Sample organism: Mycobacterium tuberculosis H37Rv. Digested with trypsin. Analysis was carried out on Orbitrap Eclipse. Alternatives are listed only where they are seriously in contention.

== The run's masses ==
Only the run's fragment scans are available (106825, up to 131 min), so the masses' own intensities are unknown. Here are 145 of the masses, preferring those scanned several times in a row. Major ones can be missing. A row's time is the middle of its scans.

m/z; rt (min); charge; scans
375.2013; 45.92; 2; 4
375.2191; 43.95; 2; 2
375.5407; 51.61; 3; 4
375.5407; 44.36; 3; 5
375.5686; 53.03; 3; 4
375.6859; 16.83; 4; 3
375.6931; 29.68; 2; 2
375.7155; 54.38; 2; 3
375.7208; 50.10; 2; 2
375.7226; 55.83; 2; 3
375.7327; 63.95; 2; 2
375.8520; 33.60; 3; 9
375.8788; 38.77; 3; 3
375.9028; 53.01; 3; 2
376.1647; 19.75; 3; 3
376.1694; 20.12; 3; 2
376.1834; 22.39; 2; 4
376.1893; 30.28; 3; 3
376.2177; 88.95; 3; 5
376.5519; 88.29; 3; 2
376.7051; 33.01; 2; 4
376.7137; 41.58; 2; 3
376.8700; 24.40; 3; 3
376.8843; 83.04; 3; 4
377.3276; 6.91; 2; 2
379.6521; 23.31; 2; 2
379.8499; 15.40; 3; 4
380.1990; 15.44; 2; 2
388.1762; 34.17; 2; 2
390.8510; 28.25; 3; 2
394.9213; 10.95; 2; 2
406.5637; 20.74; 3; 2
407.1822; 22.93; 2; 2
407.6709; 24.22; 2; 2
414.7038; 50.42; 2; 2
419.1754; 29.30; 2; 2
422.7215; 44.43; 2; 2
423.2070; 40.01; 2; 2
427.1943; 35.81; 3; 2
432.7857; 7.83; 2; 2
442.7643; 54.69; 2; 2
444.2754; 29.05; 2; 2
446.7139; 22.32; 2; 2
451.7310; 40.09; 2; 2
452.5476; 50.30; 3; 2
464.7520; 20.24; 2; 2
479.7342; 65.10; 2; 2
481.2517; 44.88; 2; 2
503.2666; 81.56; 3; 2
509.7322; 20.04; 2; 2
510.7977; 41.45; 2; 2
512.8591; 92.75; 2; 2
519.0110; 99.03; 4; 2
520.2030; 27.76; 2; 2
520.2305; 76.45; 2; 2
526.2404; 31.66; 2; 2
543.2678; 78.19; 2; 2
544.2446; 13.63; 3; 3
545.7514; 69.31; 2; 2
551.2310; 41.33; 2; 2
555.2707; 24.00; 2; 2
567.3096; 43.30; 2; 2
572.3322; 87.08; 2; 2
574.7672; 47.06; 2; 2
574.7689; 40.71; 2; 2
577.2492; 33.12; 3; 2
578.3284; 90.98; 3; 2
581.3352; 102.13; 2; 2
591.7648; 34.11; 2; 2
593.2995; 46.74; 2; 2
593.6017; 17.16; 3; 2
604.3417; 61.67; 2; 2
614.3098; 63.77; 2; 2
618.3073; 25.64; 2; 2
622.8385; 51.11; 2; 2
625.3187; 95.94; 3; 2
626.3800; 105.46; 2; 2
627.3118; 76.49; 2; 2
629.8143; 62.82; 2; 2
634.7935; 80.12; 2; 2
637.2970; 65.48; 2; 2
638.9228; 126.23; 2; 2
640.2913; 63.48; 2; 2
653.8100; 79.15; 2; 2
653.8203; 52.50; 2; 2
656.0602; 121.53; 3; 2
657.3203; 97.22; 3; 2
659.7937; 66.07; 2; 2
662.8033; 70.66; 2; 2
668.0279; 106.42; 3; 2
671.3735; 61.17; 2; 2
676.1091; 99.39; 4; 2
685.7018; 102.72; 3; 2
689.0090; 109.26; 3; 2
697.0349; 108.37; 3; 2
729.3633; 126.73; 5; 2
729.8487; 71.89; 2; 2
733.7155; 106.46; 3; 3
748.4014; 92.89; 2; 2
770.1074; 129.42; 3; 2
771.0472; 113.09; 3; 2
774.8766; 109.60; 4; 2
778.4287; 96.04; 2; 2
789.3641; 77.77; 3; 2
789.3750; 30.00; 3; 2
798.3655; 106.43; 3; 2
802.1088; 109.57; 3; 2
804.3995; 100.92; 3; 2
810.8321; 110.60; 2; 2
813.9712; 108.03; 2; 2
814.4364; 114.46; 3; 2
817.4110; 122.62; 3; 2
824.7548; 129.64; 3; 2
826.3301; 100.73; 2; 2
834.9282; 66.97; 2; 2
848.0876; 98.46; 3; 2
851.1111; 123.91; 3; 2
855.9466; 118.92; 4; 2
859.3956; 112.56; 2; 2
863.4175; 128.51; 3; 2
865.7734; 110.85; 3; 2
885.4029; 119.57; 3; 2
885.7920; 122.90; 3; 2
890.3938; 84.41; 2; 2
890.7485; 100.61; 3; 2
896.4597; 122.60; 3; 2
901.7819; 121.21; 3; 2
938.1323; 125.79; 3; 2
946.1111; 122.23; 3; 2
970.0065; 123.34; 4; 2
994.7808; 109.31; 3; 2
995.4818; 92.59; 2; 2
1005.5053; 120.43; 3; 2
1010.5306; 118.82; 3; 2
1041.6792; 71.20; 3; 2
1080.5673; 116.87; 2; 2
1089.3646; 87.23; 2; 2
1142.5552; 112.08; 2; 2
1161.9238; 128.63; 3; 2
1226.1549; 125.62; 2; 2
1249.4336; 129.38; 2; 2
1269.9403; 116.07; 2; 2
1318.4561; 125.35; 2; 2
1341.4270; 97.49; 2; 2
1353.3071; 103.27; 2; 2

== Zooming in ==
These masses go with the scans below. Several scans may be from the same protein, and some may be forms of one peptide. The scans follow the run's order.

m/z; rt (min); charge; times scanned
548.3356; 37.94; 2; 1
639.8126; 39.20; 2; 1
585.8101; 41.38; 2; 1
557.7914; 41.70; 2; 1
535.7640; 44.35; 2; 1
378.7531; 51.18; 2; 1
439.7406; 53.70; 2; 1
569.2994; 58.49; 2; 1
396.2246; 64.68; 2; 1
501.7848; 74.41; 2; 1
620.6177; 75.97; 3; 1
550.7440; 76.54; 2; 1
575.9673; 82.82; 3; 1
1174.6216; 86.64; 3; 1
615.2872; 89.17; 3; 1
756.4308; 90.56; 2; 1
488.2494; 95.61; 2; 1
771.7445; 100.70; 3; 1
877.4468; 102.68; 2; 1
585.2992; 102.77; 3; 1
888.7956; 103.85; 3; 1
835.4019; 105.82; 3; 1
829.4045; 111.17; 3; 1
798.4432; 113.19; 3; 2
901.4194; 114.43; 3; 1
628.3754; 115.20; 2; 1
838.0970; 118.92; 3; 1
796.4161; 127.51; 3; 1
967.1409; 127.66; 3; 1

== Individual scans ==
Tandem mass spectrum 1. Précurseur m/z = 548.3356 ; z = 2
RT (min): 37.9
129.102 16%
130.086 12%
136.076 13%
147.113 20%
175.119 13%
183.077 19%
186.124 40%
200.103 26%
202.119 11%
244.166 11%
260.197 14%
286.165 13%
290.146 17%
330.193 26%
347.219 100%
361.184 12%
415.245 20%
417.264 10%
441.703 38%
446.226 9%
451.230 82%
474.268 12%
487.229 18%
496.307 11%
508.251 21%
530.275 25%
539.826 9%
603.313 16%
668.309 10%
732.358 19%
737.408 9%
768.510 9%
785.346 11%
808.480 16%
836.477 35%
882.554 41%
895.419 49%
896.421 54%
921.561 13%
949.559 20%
Interpretation: NVNGRPVVLK
Posterior probability: 0.99
Could also be: nothing close
From: Serine/threonine-protein kinase PknG (pknG, P9WI73)
Assignments:
  147.113 y1
  260.197 y2
  768.510 y7
  882.554 y8
  737.408 b7
  836.477 b8
  949.559 b9
  129.102 y1-H2O
  130.086 y1-NH3
  186.124 a2
  808.480 a8
  921.561 a9
  539.826 precursor-NH3^2

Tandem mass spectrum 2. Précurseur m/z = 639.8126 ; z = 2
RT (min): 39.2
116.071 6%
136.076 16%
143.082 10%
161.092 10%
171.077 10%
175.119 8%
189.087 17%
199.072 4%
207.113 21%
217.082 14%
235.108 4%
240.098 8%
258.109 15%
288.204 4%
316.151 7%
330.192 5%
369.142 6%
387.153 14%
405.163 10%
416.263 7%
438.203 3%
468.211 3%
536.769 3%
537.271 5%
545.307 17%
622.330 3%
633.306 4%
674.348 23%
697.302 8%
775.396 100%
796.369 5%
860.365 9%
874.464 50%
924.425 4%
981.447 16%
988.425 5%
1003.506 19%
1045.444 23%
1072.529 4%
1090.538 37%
Interpretation: STSEVTEEQIR
Posterior probability: 0.99
Could also be: nothing close
From: Serine/threonine-protein kinase PknG (pknG, P9WI73)
Assignments:
  175.119 y1
  288.204 y2
  416.263 y3
  545.307 y4
  674.348 y5
  775.396 y6
  874.464 y7
  1003.506 y8
  1090.538 y9
  189.087 b2
  405.163 b4
  1072.529 y9-H2O
  536.769 y9-H2O^2
  171.077 b2-H2O
  258.109 b3-H2O
  387.153 b4-H2O
  161.092 a2
  199.072 int(SE-H2O)
  217.082 int(SE)
  316.151 int(SEV)
Probable second peptide in the scan: AYGGAYC[+57.0215]VM[+15.9949]GSK/2 at m/z 640.28, with b2 235.108, y4 438.203, y5 537.271, y6 697.302, y7 860.365, y9 988.425, y10 1045.444

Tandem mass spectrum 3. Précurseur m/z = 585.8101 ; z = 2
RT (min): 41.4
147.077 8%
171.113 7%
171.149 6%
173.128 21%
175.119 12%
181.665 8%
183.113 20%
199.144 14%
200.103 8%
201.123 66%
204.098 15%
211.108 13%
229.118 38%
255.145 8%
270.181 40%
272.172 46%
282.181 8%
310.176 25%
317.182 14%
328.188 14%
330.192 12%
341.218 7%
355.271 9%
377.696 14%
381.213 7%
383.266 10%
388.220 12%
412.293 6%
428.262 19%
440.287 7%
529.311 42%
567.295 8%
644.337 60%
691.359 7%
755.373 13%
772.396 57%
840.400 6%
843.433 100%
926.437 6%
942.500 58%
Interpretation: EVVAQDTGVPR
Posterior probability: 0.99
Could also be: nothing close
From: Serine/threonine-protein kinase PknG (pknG, P9WI73)
Assignments:
  175.119 y1
  272.172 y2
  428.262 y4
  529.311 y5
  644.337 y6
  772.396 y7
  843.433 y8
  942.500 y9
  229.118 b2
  328.188 b3
  255.145 y2-NH3
  755.373 y7-NH3
  377.696 y7-H2O^2
  211.108 b2-H2O
  310.176 b3-H2O
  381.213 b4-H2O
  201.123 a2
  171.113 int(VA)
  171.149 int(VV-CO)
  199.144 int(VV)
  200.103 int(AQ)
  270.181 int(VVA)

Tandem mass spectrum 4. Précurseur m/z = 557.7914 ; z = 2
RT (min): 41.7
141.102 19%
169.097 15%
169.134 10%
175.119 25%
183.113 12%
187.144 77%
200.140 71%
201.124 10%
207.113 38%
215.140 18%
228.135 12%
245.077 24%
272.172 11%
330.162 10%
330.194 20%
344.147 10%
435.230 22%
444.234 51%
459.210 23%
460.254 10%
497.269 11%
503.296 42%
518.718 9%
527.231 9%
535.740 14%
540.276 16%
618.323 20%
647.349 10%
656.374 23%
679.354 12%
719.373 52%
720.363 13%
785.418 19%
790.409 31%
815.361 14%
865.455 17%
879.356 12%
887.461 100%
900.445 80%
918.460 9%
Interpretation: TLDEVPPTSR
Posterior probability: 0.99
Could also be: nothing close
From: Serine/threonine-protein kinase PknG (pknG, P9WI73)
Assignments:
  175.119 y1
  460.254 y4
  656.374 y6
  785.418 y7
  900.445 y8
  215.140 b2
  459.210 b4
  187.144 a2
  344.147 int(DEV)

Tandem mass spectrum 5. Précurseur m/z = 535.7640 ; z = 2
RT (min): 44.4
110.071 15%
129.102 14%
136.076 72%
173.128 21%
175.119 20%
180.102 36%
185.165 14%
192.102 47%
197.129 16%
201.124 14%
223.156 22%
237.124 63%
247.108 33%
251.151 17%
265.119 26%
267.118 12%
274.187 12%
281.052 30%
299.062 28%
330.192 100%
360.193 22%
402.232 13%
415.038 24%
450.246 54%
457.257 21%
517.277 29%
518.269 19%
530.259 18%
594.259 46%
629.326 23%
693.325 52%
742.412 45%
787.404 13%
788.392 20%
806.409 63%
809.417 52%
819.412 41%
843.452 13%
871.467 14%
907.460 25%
Interpretation: YTLVDM[+15.9949]ANK
Posterior probability: 0.99
Could also be: nothing close
From: Serine/threonine-protein kinase PknG (pknG, P9WI73)
Assignments:
  594.259 y5
  693.325 y6
  806.409 y7
  907.460 y8
  265.119 b2
  129.102 y1-H2O
  530.259 y5-CH4SO
  629.326 y6-CH4SO
  742.412 y7-CH4SO
  788.392 y7-H2O
  247.108 b2-H2O
  360.193 b3-H2O
  237.124 a2
  136.076 imm(Y)

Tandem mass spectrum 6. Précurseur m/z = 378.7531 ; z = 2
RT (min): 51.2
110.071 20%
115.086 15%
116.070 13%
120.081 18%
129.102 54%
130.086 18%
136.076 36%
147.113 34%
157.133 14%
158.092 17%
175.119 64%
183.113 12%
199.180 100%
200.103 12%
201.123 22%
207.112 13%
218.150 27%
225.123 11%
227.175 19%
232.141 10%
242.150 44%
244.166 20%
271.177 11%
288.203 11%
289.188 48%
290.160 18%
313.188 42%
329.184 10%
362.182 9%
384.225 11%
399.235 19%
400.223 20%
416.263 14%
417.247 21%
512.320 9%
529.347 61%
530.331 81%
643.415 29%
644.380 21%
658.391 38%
Interpretation: LLLQAAK
Posterior probability: 0.99
Could also be: nothing close
From: Uncharacterized GMC-type oxidoreductase Rv0492c (Rv0492c, P9WMV7)
Assignments:
  147.113 y1
  218.150 y2
  289.188 y3
  417.247 y4
  530.331 y5
  643.415 y6
  227.175 b2
  129.102 y1-H2O
  130.086 y1-NH3
  201.123 y2-NH3
  271.177 y3-H2O
  399.235 y4-H2O
  400.223 y4-NH3
  199.180 a2
  313.188 int(LQA)
  384.225 int(LQAA)

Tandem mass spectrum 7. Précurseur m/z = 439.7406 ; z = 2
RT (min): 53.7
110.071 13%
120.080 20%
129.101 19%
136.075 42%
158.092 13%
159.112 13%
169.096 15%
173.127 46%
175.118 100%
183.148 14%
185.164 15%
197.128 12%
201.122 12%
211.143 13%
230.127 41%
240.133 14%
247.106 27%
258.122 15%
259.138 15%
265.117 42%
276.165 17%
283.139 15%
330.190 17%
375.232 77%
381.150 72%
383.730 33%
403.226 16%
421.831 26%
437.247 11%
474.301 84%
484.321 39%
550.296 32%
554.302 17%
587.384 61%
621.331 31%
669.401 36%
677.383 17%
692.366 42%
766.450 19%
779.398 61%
Interpretation: VSAAFIDR
Posterior probability: 0.99
Could also be: nothing close
From: Conserved 13E12 repeat family protein (Rv0515, O33360)
Assignments:
  175.118 y1
  403.226 y3
  550.296 y4
  621.331 y5
  692.366 y6
  779.398 y7
  158.092 y1-NH3
  169.096 b2-H2O
  240.133 b3-H2O
  159.112 a2
  120.080 imm(F)

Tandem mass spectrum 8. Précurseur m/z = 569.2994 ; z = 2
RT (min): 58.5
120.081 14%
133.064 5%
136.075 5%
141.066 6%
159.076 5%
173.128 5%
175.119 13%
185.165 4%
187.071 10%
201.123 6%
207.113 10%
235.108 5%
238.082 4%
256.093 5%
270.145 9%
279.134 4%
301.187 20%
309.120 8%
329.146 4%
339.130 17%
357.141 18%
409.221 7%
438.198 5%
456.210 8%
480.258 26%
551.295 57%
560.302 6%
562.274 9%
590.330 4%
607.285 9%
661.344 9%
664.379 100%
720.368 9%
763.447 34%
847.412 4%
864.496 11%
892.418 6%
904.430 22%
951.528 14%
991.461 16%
Interpretation: ADSTVLAAAYR
Posterior probability: 0.99
Could also be: nothing close
From: Conserved protein (Rv1126c, O06578)
Assignments:
  175.119 y1
  409.221 y3
  480.258 y4
  551.295 y5
  664.379 y6
  763.447 y7
  864.496 y8
  951.528 y9
  187.071 b2
  256.093 b3-H2O
  357.141 b4-H2O
  456.210 b5-H2O
  159.076 a2
  173.128 int(TV-CO)
  201.123 int(TV)
  136.075 imm(Y)
Probable second peptide in the scan: FSGGEVSWNR/2 at m/z 569.77, with b2 235.108, y4 562.274, y5 661.344, y7 847.412, y8 904.430, y9 991.461

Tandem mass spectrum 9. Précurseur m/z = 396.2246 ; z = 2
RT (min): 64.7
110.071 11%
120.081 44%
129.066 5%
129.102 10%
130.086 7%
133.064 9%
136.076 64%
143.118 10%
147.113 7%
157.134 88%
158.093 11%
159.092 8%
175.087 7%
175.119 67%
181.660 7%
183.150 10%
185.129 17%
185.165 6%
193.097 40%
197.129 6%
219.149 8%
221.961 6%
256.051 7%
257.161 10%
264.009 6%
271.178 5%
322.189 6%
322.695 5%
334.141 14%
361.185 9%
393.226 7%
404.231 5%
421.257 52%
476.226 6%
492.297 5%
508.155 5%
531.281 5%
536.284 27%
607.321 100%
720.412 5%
Interpretation: ALADFVR
Posterior probability: 0.99
Could also be: nothing close
From: Conserved 13E12 repeat family protein (Rv0515, O33360)
Assignments:
  175.119 y1
  421.257 y3
  536.284 y4
  607.321 y5
  720.412 y6
  185.129 b2
  158.093 y1-NH3
  257.161 y2-NH3
  404.231 y3-NH3
  157.134 a2
  334.141 int(ADF)
  120.081 imm(F)

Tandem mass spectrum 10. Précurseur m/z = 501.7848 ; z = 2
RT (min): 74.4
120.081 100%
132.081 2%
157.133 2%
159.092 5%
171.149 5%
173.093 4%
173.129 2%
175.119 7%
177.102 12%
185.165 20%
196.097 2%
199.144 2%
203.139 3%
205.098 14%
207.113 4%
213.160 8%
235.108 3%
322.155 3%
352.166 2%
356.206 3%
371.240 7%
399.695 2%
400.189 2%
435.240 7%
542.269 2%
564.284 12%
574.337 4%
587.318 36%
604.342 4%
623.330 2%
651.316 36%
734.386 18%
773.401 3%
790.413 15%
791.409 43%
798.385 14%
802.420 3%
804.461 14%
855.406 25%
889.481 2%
Interpretation: LVTDWQLK
Posterior probability: 0.90
Could also be: nothing close
From: Conserved protein (Rv1126c, O06578)
Assignments:
  574.337 y4
  790.413 y6
  889.481 y7
  213.160 b2
  185.165 a2
  159.092 imm(W)
Probable second peptide in the scan: FGFSEIM[+15.9949]R/2 at m/z 501.74, with y1 175.119, b2 205.098, y2 322.155, b3 352.166, y3 435.240, y4 564.284, y5 651.316, y6 798.385, y7 855.406

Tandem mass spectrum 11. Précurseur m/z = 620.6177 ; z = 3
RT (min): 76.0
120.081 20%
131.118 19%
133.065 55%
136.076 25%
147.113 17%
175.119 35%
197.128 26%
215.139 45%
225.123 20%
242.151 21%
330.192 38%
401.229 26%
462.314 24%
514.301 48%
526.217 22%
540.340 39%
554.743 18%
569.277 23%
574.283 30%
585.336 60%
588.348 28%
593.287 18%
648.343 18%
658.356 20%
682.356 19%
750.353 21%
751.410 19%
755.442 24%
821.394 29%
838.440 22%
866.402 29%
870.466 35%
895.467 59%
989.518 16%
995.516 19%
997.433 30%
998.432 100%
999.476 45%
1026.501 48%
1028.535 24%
Interpretation: GLVHSGDAEAQAM[+15.9949]AMAER
Posterior probability: 0.35
Could also be: GLVHSGDAEAQAMAM[+15.9949]AER (0.20)
From: Serine/threonine-protein kinase PknG (pknG, P9WI73), if the peptide is right
Assignments, assuming the first:
  175.119 y1
  866.402 b9
Probable second peptide in the scan: ELEDGLAPELR/2 at m/z 621.32, with y4 514.301, y5 585.336, y7 755.442, y8 870.466

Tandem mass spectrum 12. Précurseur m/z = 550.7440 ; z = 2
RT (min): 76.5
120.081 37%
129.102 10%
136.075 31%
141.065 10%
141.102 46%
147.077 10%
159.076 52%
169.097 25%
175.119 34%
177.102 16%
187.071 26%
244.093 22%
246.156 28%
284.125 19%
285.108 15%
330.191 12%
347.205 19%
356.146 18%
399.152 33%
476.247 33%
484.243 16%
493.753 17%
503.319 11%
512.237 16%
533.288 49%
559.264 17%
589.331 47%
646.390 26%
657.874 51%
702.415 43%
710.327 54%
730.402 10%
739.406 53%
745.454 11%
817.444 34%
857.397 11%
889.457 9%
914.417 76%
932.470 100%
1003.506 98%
Interpretation: DAGEGIDMHR
Posterior probability: 0.90
Could also be: nothing close
From: Methyltransferase (ERS007657_02360, A0A0U0T4F5)
Assignments:
  175.119 y1
  857.397 y7
  914.417 y8
  187.071 b2
  244.093 b3
  159.076 a2

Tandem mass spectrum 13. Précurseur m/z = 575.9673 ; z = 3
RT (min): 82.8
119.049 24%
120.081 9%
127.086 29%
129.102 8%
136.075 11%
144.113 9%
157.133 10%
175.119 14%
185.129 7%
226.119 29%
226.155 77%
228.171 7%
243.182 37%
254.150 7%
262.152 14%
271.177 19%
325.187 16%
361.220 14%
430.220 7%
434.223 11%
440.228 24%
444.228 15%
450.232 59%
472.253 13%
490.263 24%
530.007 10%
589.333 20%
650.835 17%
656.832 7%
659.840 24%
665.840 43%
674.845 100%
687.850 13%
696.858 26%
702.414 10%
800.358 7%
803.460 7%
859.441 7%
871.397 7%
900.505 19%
Interpretation: LALAATAELAGNTDEHK selected as M+1
Posterior probability: 0.60
Could also be: nothing close
From: Serine/threonine-protein kinase PknG (pknG, P9WI73), if the peptide is right
Assignments:
  800.358 y7
  871.397 y8
  185.129 b2
  129.102 y1-H2O
  157.133 a2

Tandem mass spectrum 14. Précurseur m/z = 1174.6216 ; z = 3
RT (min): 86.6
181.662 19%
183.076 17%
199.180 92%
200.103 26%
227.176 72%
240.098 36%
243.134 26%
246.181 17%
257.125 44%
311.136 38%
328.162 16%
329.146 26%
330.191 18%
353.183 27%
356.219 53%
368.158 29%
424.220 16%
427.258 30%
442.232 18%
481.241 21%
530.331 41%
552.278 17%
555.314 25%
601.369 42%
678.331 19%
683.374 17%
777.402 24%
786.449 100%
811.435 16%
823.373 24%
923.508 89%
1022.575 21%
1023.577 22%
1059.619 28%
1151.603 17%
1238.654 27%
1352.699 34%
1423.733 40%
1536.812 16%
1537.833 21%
Interpretation: unassigned
Several fragments fit a peptide of similar m/z: LLEAQQQLANSEVHGQAGGGLVK/2 at m/z 1174.12, with b2 227.176, y2 246.181, b3 356.219, b4 427.258, y6 530.331, b5 555.314, y7 601.369, b6 683.374, y9 786.449, b7 811.435, y10 923.508, y11 1022.575, y13 1238.654, y14 1352.699, y15 1423.733, y16 1536.812

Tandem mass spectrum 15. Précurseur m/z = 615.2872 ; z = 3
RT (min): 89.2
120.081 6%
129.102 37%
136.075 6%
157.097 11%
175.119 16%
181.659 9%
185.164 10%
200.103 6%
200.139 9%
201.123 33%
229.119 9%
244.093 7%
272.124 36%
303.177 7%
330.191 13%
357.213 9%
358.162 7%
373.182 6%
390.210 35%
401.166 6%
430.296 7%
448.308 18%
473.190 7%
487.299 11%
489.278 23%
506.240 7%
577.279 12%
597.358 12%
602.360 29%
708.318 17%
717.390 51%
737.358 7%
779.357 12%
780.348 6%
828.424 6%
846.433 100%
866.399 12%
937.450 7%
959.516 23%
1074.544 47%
Interpretation: GLVHSGDAEAQAMAMAER
Posterior probability: 0.90
Could also be: nothing close
From: Serine/threonine-protein kinase PknG (pknG, P9WI73)
Assignments:
  175.119 y1
  506.240 y4
  577.279 y5
  708.318 y6
  779.357 y7
  737.358 b8
  866.399 b9
  937.450 b10
Probable second peptide in the scan: GVDIEDLVSQR/2 at m/z 615.82, with b2 157.097, b3 272.124, y2 303.177, y3 390.210, y4 489.278, y5 602.360, y6 717.390, y7 846.433, y8 959.516, y9 1074.544

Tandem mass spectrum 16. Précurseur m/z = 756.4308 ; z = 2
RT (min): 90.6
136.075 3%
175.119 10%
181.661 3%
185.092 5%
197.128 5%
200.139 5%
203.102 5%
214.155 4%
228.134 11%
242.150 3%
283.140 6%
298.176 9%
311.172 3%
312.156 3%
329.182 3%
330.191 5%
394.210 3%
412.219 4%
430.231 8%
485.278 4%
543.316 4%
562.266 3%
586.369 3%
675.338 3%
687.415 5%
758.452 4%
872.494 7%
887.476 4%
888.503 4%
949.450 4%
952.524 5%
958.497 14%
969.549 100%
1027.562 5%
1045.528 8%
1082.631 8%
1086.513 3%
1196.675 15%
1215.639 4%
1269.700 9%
Interpretation: TTINLPNATAQLVR
Posterior probability: 0.99
Could also be: nothing close
From: Carboxylesterase/phospholipase LipF (lipF, O06350)
Assignments:
  175.119 y1
  586.369 y5
  687.415 y6
  758.452 y7
  872.494 y8
  969.549 y9
  485.278 y9^2
  1082.631 y10
  1196.675 y11
  203.102 b2
  430.231 b4
  543.316 b5
  952.524 y9-NH3
  185.092 b2-H2O
  298.176 b3-H2O
  412.219 b4-H2O
  200.139 int(IN-CO)
  214.155 int(QL-CO)
  228.134 int(IN)
  242.150 int(QL)
  283.140 int(PNA)
  311.172 int(TIN-H2O)
  329.182 int(TIN)

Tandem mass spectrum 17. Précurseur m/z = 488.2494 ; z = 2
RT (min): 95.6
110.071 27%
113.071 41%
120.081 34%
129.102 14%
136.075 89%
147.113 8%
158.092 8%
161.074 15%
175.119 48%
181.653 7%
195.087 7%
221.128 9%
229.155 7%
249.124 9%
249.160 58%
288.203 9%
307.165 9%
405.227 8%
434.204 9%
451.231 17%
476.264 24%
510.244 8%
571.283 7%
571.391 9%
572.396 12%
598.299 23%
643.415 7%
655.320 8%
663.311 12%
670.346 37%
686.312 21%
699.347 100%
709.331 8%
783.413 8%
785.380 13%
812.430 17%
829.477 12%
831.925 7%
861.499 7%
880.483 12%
Interpretation: YLTFFER
Posterior probability: 0.99
Could also be: nothing close
From: Mycolic acid methyltransferase MmaA1 (mmaA1, P9WPB1)
Assignments:
  175.119 y1
  451.231 y3
  598.299 y4
  699.347 y5
  812.430 y6
  158.092 y1-NH3
  434.204 y3-NH3
  249.160 a2
  221.128 int(TF-CO)
  249.124 int(TF)
  120.081 imm(F)
  136.075 imm(Y)

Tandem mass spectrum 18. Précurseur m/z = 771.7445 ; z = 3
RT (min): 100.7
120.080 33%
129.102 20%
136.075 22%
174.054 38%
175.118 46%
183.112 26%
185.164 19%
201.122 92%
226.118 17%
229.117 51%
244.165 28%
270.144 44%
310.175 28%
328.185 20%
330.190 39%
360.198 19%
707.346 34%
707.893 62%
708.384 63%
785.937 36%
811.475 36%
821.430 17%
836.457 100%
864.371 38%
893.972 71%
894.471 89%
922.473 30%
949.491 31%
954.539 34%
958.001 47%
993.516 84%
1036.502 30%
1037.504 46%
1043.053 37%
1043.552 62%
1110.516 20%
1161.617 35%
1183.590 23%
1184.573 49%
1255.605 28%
Relative to scan 3, this peptide measures about 1142.61 Da heavier. Shared peaks include that scan's b2, b3 and y1.
Interpretation: EVVAQDTGVPRPGLSTIFSPSR
Posterior probability: 0.90
Could also be: nothing close
From: Serine/threonine-protein kinase PknG (pknG, P9WI73)
Assignments:
  175.118 y1
  894.471 y8
  1161.617 y11
  707.893 y13^2
  785.937 y15^2
  836.457 y16^2
  893.972 y17^2
  958.001 y18^2
  993.516 y19^2
  1043.053 y20^2
  229.117 b2
  328.185 b3
  949.491 y18-NH3^2
  310.175 b3-H2O
  201.122 a2
  120.080 imm(F)
  1043.552 y20^2+i

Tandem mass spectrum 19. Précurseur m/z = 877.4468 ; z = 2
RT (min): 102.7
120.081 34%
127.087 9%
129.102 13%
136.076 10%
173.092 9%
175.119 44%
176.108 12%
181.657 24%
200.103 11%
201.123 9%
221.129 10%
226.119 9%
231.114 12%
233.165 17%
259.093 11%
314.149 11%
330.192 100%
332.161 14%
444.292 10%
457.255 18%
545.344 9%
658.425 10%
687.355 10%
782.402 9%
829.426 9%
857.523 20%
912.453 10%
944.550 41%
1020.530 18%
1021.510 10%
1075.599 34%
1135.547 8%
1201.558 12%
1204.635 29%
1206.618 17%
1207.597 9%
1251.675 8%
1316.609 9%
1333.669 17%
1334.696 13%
Interpretation: FTTAEEMSAQLTGVLR
Posterior probability: 0.99
Could also be: nothing close
From: Serine/threonine-protein kinase PknG (pknG, P9WI73)
Assignments:
  175.119 y1
  444.292 y4
  545.344 y5
  658.425 y6
  857.523 y8
  944.550 y9
  1075.599 y10
  1204.635 y11
  1333.669 y12
  231.114 b2-H2O
  332.161 b3-H2O
  221.129 a2
  173.092 int(TA)
  200.103 int(AQ)
  259.093 int(EE)
  120.081 imm(F)

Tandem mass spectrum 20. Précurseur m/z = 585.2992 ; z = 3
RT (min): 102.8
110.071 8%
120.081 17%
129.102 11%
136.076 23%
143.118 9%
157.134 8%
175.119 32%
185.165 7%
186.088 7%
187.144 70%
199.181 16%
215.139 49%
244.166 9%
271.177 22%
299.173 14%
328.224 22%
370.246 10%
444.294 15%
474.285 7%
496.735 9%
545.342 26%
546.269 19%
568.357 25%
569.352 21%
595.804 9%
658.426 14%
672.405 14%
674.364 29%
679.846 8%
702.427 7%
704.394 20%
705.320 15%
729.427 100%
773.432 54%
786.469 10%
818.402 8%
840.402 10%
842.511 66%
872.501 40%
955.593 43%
The same neutral mass as scan 19, at another charge and at about the same time. Shared peaks include that scan's y1, y4, y5 and y6.
Interpretation: FTTAEEMSAQLTGVLR
Posterior probability: 0.90
Could also be: nothing close
From: Serine/threonine-protein kinase PknG (pknG, P9WI73)
Assignments:
  175.119 y1
  444.294 y4
  545.342 y5
  658.426 y6
  271.177 y2-NH3
  370.246 y3-NH3
  120.081 imm(F)
Probable second peptide in the scan: TLLLGSPSLLR/2 at m/z 585.37, with b2 215.139, b3 328.224, y6 672.405, y7 729.427, y8 842.511, y9 955.593

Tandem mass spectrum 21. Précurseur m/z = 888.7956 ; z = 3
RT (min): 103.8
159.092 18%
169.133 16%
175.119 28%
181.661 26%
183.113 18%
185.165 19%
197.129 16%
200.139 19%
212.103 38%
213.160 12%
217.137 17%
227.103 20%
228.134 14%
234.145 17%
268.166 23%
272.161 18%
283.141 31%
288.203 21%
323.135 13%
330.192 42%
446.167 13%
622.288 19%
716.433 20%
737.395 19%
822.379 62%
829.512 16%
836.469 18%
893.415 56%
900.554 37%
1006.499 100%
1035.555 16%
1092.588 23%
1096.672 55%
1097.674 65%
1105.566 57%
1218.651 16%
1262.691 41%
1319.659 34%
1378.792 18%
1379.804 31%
Interpretation: no confident match

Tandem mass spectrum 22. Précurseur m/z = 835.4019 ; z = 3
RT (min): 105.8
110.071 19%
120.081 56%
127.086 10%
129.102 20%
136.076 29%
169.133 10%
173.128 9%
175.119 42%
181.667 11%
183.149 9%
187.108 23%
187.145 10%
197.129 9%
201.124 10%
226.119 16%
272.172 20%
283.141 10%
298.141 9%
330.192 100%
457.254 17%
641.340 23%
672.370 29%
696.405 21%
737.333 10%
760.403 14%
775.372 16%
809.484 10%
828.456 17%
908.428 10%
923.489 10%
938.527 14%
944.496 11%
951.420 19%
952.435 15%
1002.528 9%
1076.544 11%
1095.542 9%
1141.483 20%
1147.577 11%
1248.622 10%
Interpretation: HGALDADGVDFSESVELPLM[+15.9949]EVR selected as M+2
Posterior probability: 0.80
Could also be: nothing close
From: Serine/threonine-protein kinase PknG (pknG, P9WI73), if the peptide is right
Assignments:
  175.119 y1
  760.403 y6
  1002.528 y8
  283.141 b6^2
  737.333 b8
  951.420 b10
  696.405 y6-CH4SO
  809.484 y7-CH4SO
  938.527 y8-CH4SO
  110.071 imm(H)
  120.081 imm(F)

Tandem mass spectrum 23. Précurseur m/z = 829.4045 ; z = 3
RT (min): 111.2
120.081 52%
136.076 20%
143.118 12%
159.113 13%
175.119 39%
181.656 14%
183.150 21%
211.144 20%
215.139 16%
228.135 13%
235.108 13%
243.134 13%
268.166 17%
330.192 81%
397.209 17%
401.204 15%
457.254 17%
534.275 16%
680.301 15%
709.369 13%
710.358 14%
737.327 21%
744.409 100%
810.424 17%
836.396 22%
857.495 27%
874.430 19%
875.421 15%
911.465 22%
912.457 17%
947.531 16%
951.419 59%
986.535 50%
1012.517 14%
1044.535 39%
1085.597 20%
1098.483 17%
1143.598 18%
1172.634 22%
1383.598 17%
Interpretation: HGALDADGVDFSESVELPLMEVR
Posterior probability: 0.99
Could also be: nothing close
From: Serine/threonine-protein kinase PknG (pknG, P9WI73)
Assignments:
  175.119 y1
  534.275 y4
  744.409 y6
  857.495 y7
  986.535 y8
  1085.597 y9
  1172.634 y10
  680.301 b7
  737.327 b8
  836.396 b9
  951.419 b10
  1098.483 b11
  1383.598 b14-H2O
  183.150 int(LP-CO)
  211.144 int(LP)
  215.139 int(EL-CO)
  235.108 int(FS)
  243.134 int(EL)
  120.081 imm(F)

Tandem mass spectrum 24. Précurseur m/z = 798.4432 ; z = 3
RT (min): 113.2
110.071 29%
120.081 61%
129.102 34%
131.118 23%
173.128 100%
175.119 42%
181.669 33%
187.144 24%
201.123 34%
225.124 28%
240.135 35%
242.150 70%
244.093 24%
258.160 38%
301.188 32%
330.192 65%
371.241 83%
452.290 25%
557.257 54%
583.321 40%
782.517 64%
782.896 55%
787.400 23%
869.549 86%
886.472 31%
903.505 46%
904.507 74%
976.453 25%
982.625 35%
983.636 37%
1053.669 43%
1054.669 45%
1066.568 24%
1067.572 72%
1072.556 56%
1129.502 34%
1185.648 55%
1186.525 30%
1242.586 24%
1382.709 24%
Interpretation: LQC[+57.0215]DDEKPAAIVAISPLLQLAK
Posterior probability: 0.60
Could also be: nothing close
From: Carboxylesterase/phospholipase LipF (lipF, O06350), if the peptide is right
Assignments:
  782.517 y7
  869.549 y8
  982.625 y9
  1053.669 y10
  242.150 b2
  129.102 y1-H2O
  201.123 y2-NH3
  1067.572 y20-H2O^2
  225.124 b2-NH3
  240.135 int(PAA)
  452.290 int(PLLQ)
  983.636 y9+i
  1054.669 y10+i

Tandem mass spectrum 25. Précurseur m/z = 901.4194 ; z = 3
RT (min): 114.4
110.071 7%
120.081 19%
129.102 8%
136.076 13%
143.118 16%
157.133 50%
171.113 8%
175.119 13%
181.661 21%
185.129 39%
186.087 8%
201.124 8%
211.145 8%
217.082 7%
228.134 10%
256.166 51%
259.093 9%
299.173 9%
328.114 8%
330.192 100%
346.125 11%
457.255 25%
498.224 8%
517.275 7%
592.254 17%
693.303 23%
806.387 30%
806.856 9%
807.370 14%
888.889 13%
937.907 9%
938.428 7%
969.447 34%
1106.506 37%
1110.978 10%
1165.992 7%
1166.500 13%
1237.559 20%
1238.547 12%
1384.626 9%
Interpretation: AIAVQSEEVYNNFMHYLTGC[+57.0215]AER
Posterior probability: 0.99
Could also be: nothing close
From: Mycolic acid methyltransferase MmaA1 (mmaA1, P9WPB1)
Assignments:
  175.119 y1
  592.254 y5
  693.303 y6
  806.387 y7
  969.447 y8
  1106.506 y9
  1237.559 y10
  1384.626 y11
  806.856 y13^2
  937.907 y15^2
  185.129 b2
  256.166 b3
  1165.992 y19-NH3^2
  157.133 a2
  143.118 int(AV-CO)
  171.113 int(AV)
  217.082 int(SE)
  228.134 int(VQ)
  259.093 int(EE)
  299.173 int(AVQ)
  328.114 int(SEE-H2O)
  346.125 int(SEE)
  110.071 imm(H)
  120.081 imm(F)
  136.076 imm(Y)
  1166.500 y19-NH3^2+i

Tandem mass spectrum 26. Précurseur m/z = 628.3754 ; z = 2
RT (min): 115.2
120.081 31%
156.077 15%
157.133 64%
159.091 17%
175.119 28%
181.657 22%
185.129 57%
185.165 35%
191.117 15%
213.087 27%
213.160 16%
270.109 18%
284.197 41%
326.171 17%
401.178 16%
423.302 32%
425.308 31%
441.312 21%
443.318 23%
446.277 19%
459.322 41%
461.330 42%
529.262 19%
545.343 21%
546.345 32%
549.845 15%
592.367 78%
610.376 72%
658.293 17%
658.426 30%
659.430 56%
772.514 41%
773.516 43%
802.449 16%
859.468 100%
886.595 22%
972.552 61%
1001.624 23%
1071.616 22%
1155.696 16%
Interpretation: ALVLGGALDWLK
Posterior probability: 0.90
Could also be: nothing close
From: Serine/threonine-protein kinase PknG (pknG, P9WI73)
Assignments:
  446.277 y3
  802.449 y7
  859.468 y8
  972.552 y9
  1071.616 y10
  185.129 b2
  284.197 b3
  157.133 a2
  159.091 imm(W)

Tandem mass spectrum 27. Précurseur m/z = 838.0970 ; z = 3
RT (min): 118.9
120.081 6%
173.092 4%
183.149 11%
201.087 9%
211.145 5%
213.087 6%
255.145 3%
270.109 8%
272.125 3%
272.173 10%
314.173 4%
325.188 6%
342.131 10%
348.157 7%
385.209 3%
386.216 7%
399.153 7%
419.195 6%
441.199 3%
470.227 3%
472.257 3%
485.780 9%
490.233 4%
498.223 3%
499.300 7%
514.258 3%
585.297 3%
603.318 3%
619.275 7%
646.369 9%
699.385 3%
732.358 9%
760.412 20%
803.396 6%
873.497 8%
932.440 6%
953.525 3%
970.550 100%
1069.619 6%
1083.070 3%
Interpretation: AEFAAELAELGPDEVPLNFLNPR
Posterior probability: 0.90
Could also be: nothing close
Assignments:
  272.173 y2
  386.216 y3
  499.300 y4
  646.369 y5
  760.412 y6
  873.497 y7
  970.550 y8
  485.780 y8^2
  1069.619 y9
  1083.070 y20^2
  201.087 b2
  348.157 b3
  419.195 b4
  490.233 b5
  619.275 b6
  732.358 b7
  803.396 b8
  932.440 b9
  255.145 y2-NH3
  953.525 y8-NH3
  173.092 a2
  183.149 int(PL-CO)
  211.145 int(PL)
  213.087 int(PD)
  270.109 int(GPD)
  272.125 int(AAE)
  314.173 int(AEL)
  325.188 int(PLN)
  342.131 int(PDE)
  385.209 int(AAEL)
  399.153 int(GPDE)
  441.199 int(PDEV)
  472.257 int(PLNF)
  699.385 int(PLNFLN)
  120.081 imm(F)

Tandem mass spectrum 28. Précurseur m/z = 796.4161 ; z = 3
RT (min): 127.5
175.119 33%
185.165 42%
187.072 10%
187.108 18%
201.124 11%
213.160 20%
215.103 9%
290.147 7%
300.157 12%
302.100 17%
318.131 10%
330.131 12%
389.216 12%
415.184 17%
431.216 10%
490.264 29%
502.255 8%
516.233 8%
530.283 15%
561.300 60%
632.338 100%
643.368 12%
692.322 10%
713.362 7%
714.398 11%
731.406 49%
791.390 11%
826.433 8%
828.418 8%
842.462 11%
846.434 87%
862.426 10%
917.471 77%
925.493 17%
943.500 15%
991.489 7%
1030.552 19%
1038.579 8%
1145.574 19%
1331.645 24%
Interpretation: VITTDLAQTLGEDLADVAATVDR
Posterior probability: 0.99
Could also be: nothing close
From: Conserved protein (Rv1126c, O06578)
Assignments:
  175.119 y1
  290.147 y2
  389.216 y3
  490.264 y4
  561.300 y5
  632.338 y6
  731.406 y7
  846.434 y8
  917.471 y9
  1030.552 y10
  1145.574 y11
  1331.645 y13
  213.160 b2
  530.283 b5
  643.368 b6
  714.398 b7
  842.462 b8
  828.418 y8-H2O
  925.493 b9-H2O
  1038.579 b10-H2O
  185.165 a2
  187.072 int(GE)
  201.124 int(TV)
  300.157 int(DLA)
  302.100 int(GED)
  318.131 int(TTD)
  415.184 int(LGED)
  431.216 int(ITTD)
Probable second peptide in the scan: DVDAPLETQVADAAQAVMEAWR/3 at m/z 796.05, with b2 215.103, b3 330.131, y5 692.322, y6 791.390, y7 862.426

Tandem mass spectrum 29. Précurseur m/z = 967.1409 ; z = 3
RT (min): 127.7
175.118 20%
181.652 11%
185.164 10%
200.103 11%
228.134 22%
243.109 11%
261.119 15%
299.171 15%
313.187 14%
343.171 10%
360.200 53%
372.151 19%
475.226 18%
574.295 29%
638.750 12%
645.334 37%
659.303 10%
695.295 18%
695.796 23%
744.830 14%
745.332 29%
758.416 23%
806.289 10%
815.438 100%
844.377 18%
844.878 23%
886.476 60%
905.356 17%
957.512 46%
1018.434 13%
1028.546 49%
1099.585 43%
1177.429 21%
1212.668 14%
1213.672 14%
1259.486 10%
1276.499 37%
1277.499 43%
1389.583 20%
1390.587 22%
Interpretation: ADGQPFSDDDEVLVQALAAAAGIAVDNAR
Posterior probability: 0.99
Could also be: nothing close
From: Oxygen sensor histidine kinase response regulator DosT (dosT, P9WGK1)
Assignments:
  175.118 y1
  360.200 y3
  475.226 y4
  574.295 y5
  645.334 y6
  758.416 y7
  815.438 y8
  886.476 y9
  957.512 y10
  1028.546 y11
  1099.585 y12
  1212.668 y13
  372.151 b4
  1177.429 b11
  1276.499 b12
  1389.583 b13
  343.171 y3-NH3
  200.103 int(QA)
  228.134 int(VQ)
  299.171 int(VQA)
  313.187 int(QAL)
  1213.672 y13+i
  1277.499 b12+i
  1390.587 b13+i

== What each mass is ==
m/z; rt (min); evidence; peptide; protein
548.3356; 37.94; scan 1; NVNGRPVVLK; pknG
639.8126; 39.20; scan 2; STSEVTEEQIR; pknG
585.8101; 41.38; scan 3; EVVAQDTGVPR; pknG
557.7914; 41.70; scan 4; TLDEVPPTSR; pknG
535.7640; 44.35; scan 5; YTLVDM[+15.9949]ANK; pknG
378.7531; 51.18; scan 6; LLLQAAK; Rv0492c
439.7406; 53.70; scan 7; VSAAFIDR; Conserved 13E12 repeat family protein (O33360)
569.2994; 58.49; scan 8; ADSTVLAAAYR; Conserved protein (O06578)
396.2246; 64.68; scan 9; ALADFVR; Conserved 13E12 repeat family protein (O33360)
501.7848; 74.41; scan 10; LVTDWQLK; Conserved protein (O06578)
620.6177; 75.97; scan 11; GLVHSGDAEAQAM[+15.9949]AMAER (only a guess); pknG, if the peptide is right
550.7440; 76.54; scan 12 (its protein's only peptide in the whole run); DAGEGIDMHR; Methyltransferase (A0A0U0T4F5) (rests on one peptide)
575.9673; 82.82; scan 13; LALAATAELAGNTDEHK selected as M+1 (uncertain); pknG, if the peptide is right
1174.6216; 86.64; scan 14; unlabelled; -
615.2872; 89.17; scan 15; GLVHSGDAEAQAMAMAER; pknG
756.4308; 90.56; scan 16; TTINLPNATAQLVR; lipF
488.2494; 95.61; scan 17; YLTFFER; mmaA1
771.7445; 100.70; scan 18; EVVAQDTGVPRPGLSTIFSPSR; pknG
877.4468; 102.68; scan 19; FTTAEEMSAQLTGVLR; pknG
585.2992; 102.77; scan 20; FTTAEEMSAQLTGVLR; pknG
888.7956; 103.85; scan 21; unlabelled; -
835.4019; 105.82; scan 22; HGALDADGVDFSESVELPLM[+15.9949]EVR selected as M+2 (uncertain); pknG, if the peptide is right
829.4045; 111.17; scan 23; HGALDADGVDFSESVELPLMEVR; pknG
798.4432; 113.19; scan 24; LQC[+57.0215]DDEKPAAIVAISPLLQLAK (uncertain); lipF, if the peptide is right
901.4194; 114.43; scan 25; AIAVQSEEVYNNFMHYLTGC[+57.0215]AER; mmaA1
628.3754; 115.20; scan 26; ALVLGGALDWLK; pknG
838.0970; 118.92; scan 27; AEFAAELAELGPDEVPLNFLNPR; -
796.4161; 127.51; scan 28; VITTDLAQTLGEDLADVAATVDR; Conserved protein (O06578)
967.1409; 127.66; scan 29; ADGQPFSDDDEVLVQALAAAAGIAVDNAR; dosT

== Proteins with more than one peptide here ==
- Scans 1, 2, 3, 4, 5, 15, 18, 19, 20, 23 and 26: 10 peptides of Serine/threonine-protein kinase PknG (pknG, P9WI73). These scans cover residues 172-199, 382-419, 488-510, 625-634, 652-662, 683-694 and 735-743 of its 750 residues. Scans 11, 13 and 22 may belong here too.
- Scans 7 and 9: 2 peptides of Conserved 13E12 repeat family protein (Rv0515, O33360). These scans cover residues 24-31 and 330-336 of its 503 residues.
- Scans 8, 10 and 28: 3 peptides of Conserved protein (Rv1126c, O06578). These scans cover residues 16-38, 72-82 and 94-101 of its 201 residues.
- Scans 17 and 25: 2 peptides of Mycolic acid methyltransferase MmaA1 (mmaA1, P9WPB1). These scans cover residues 146-152 and 249-271 of its 286 residues.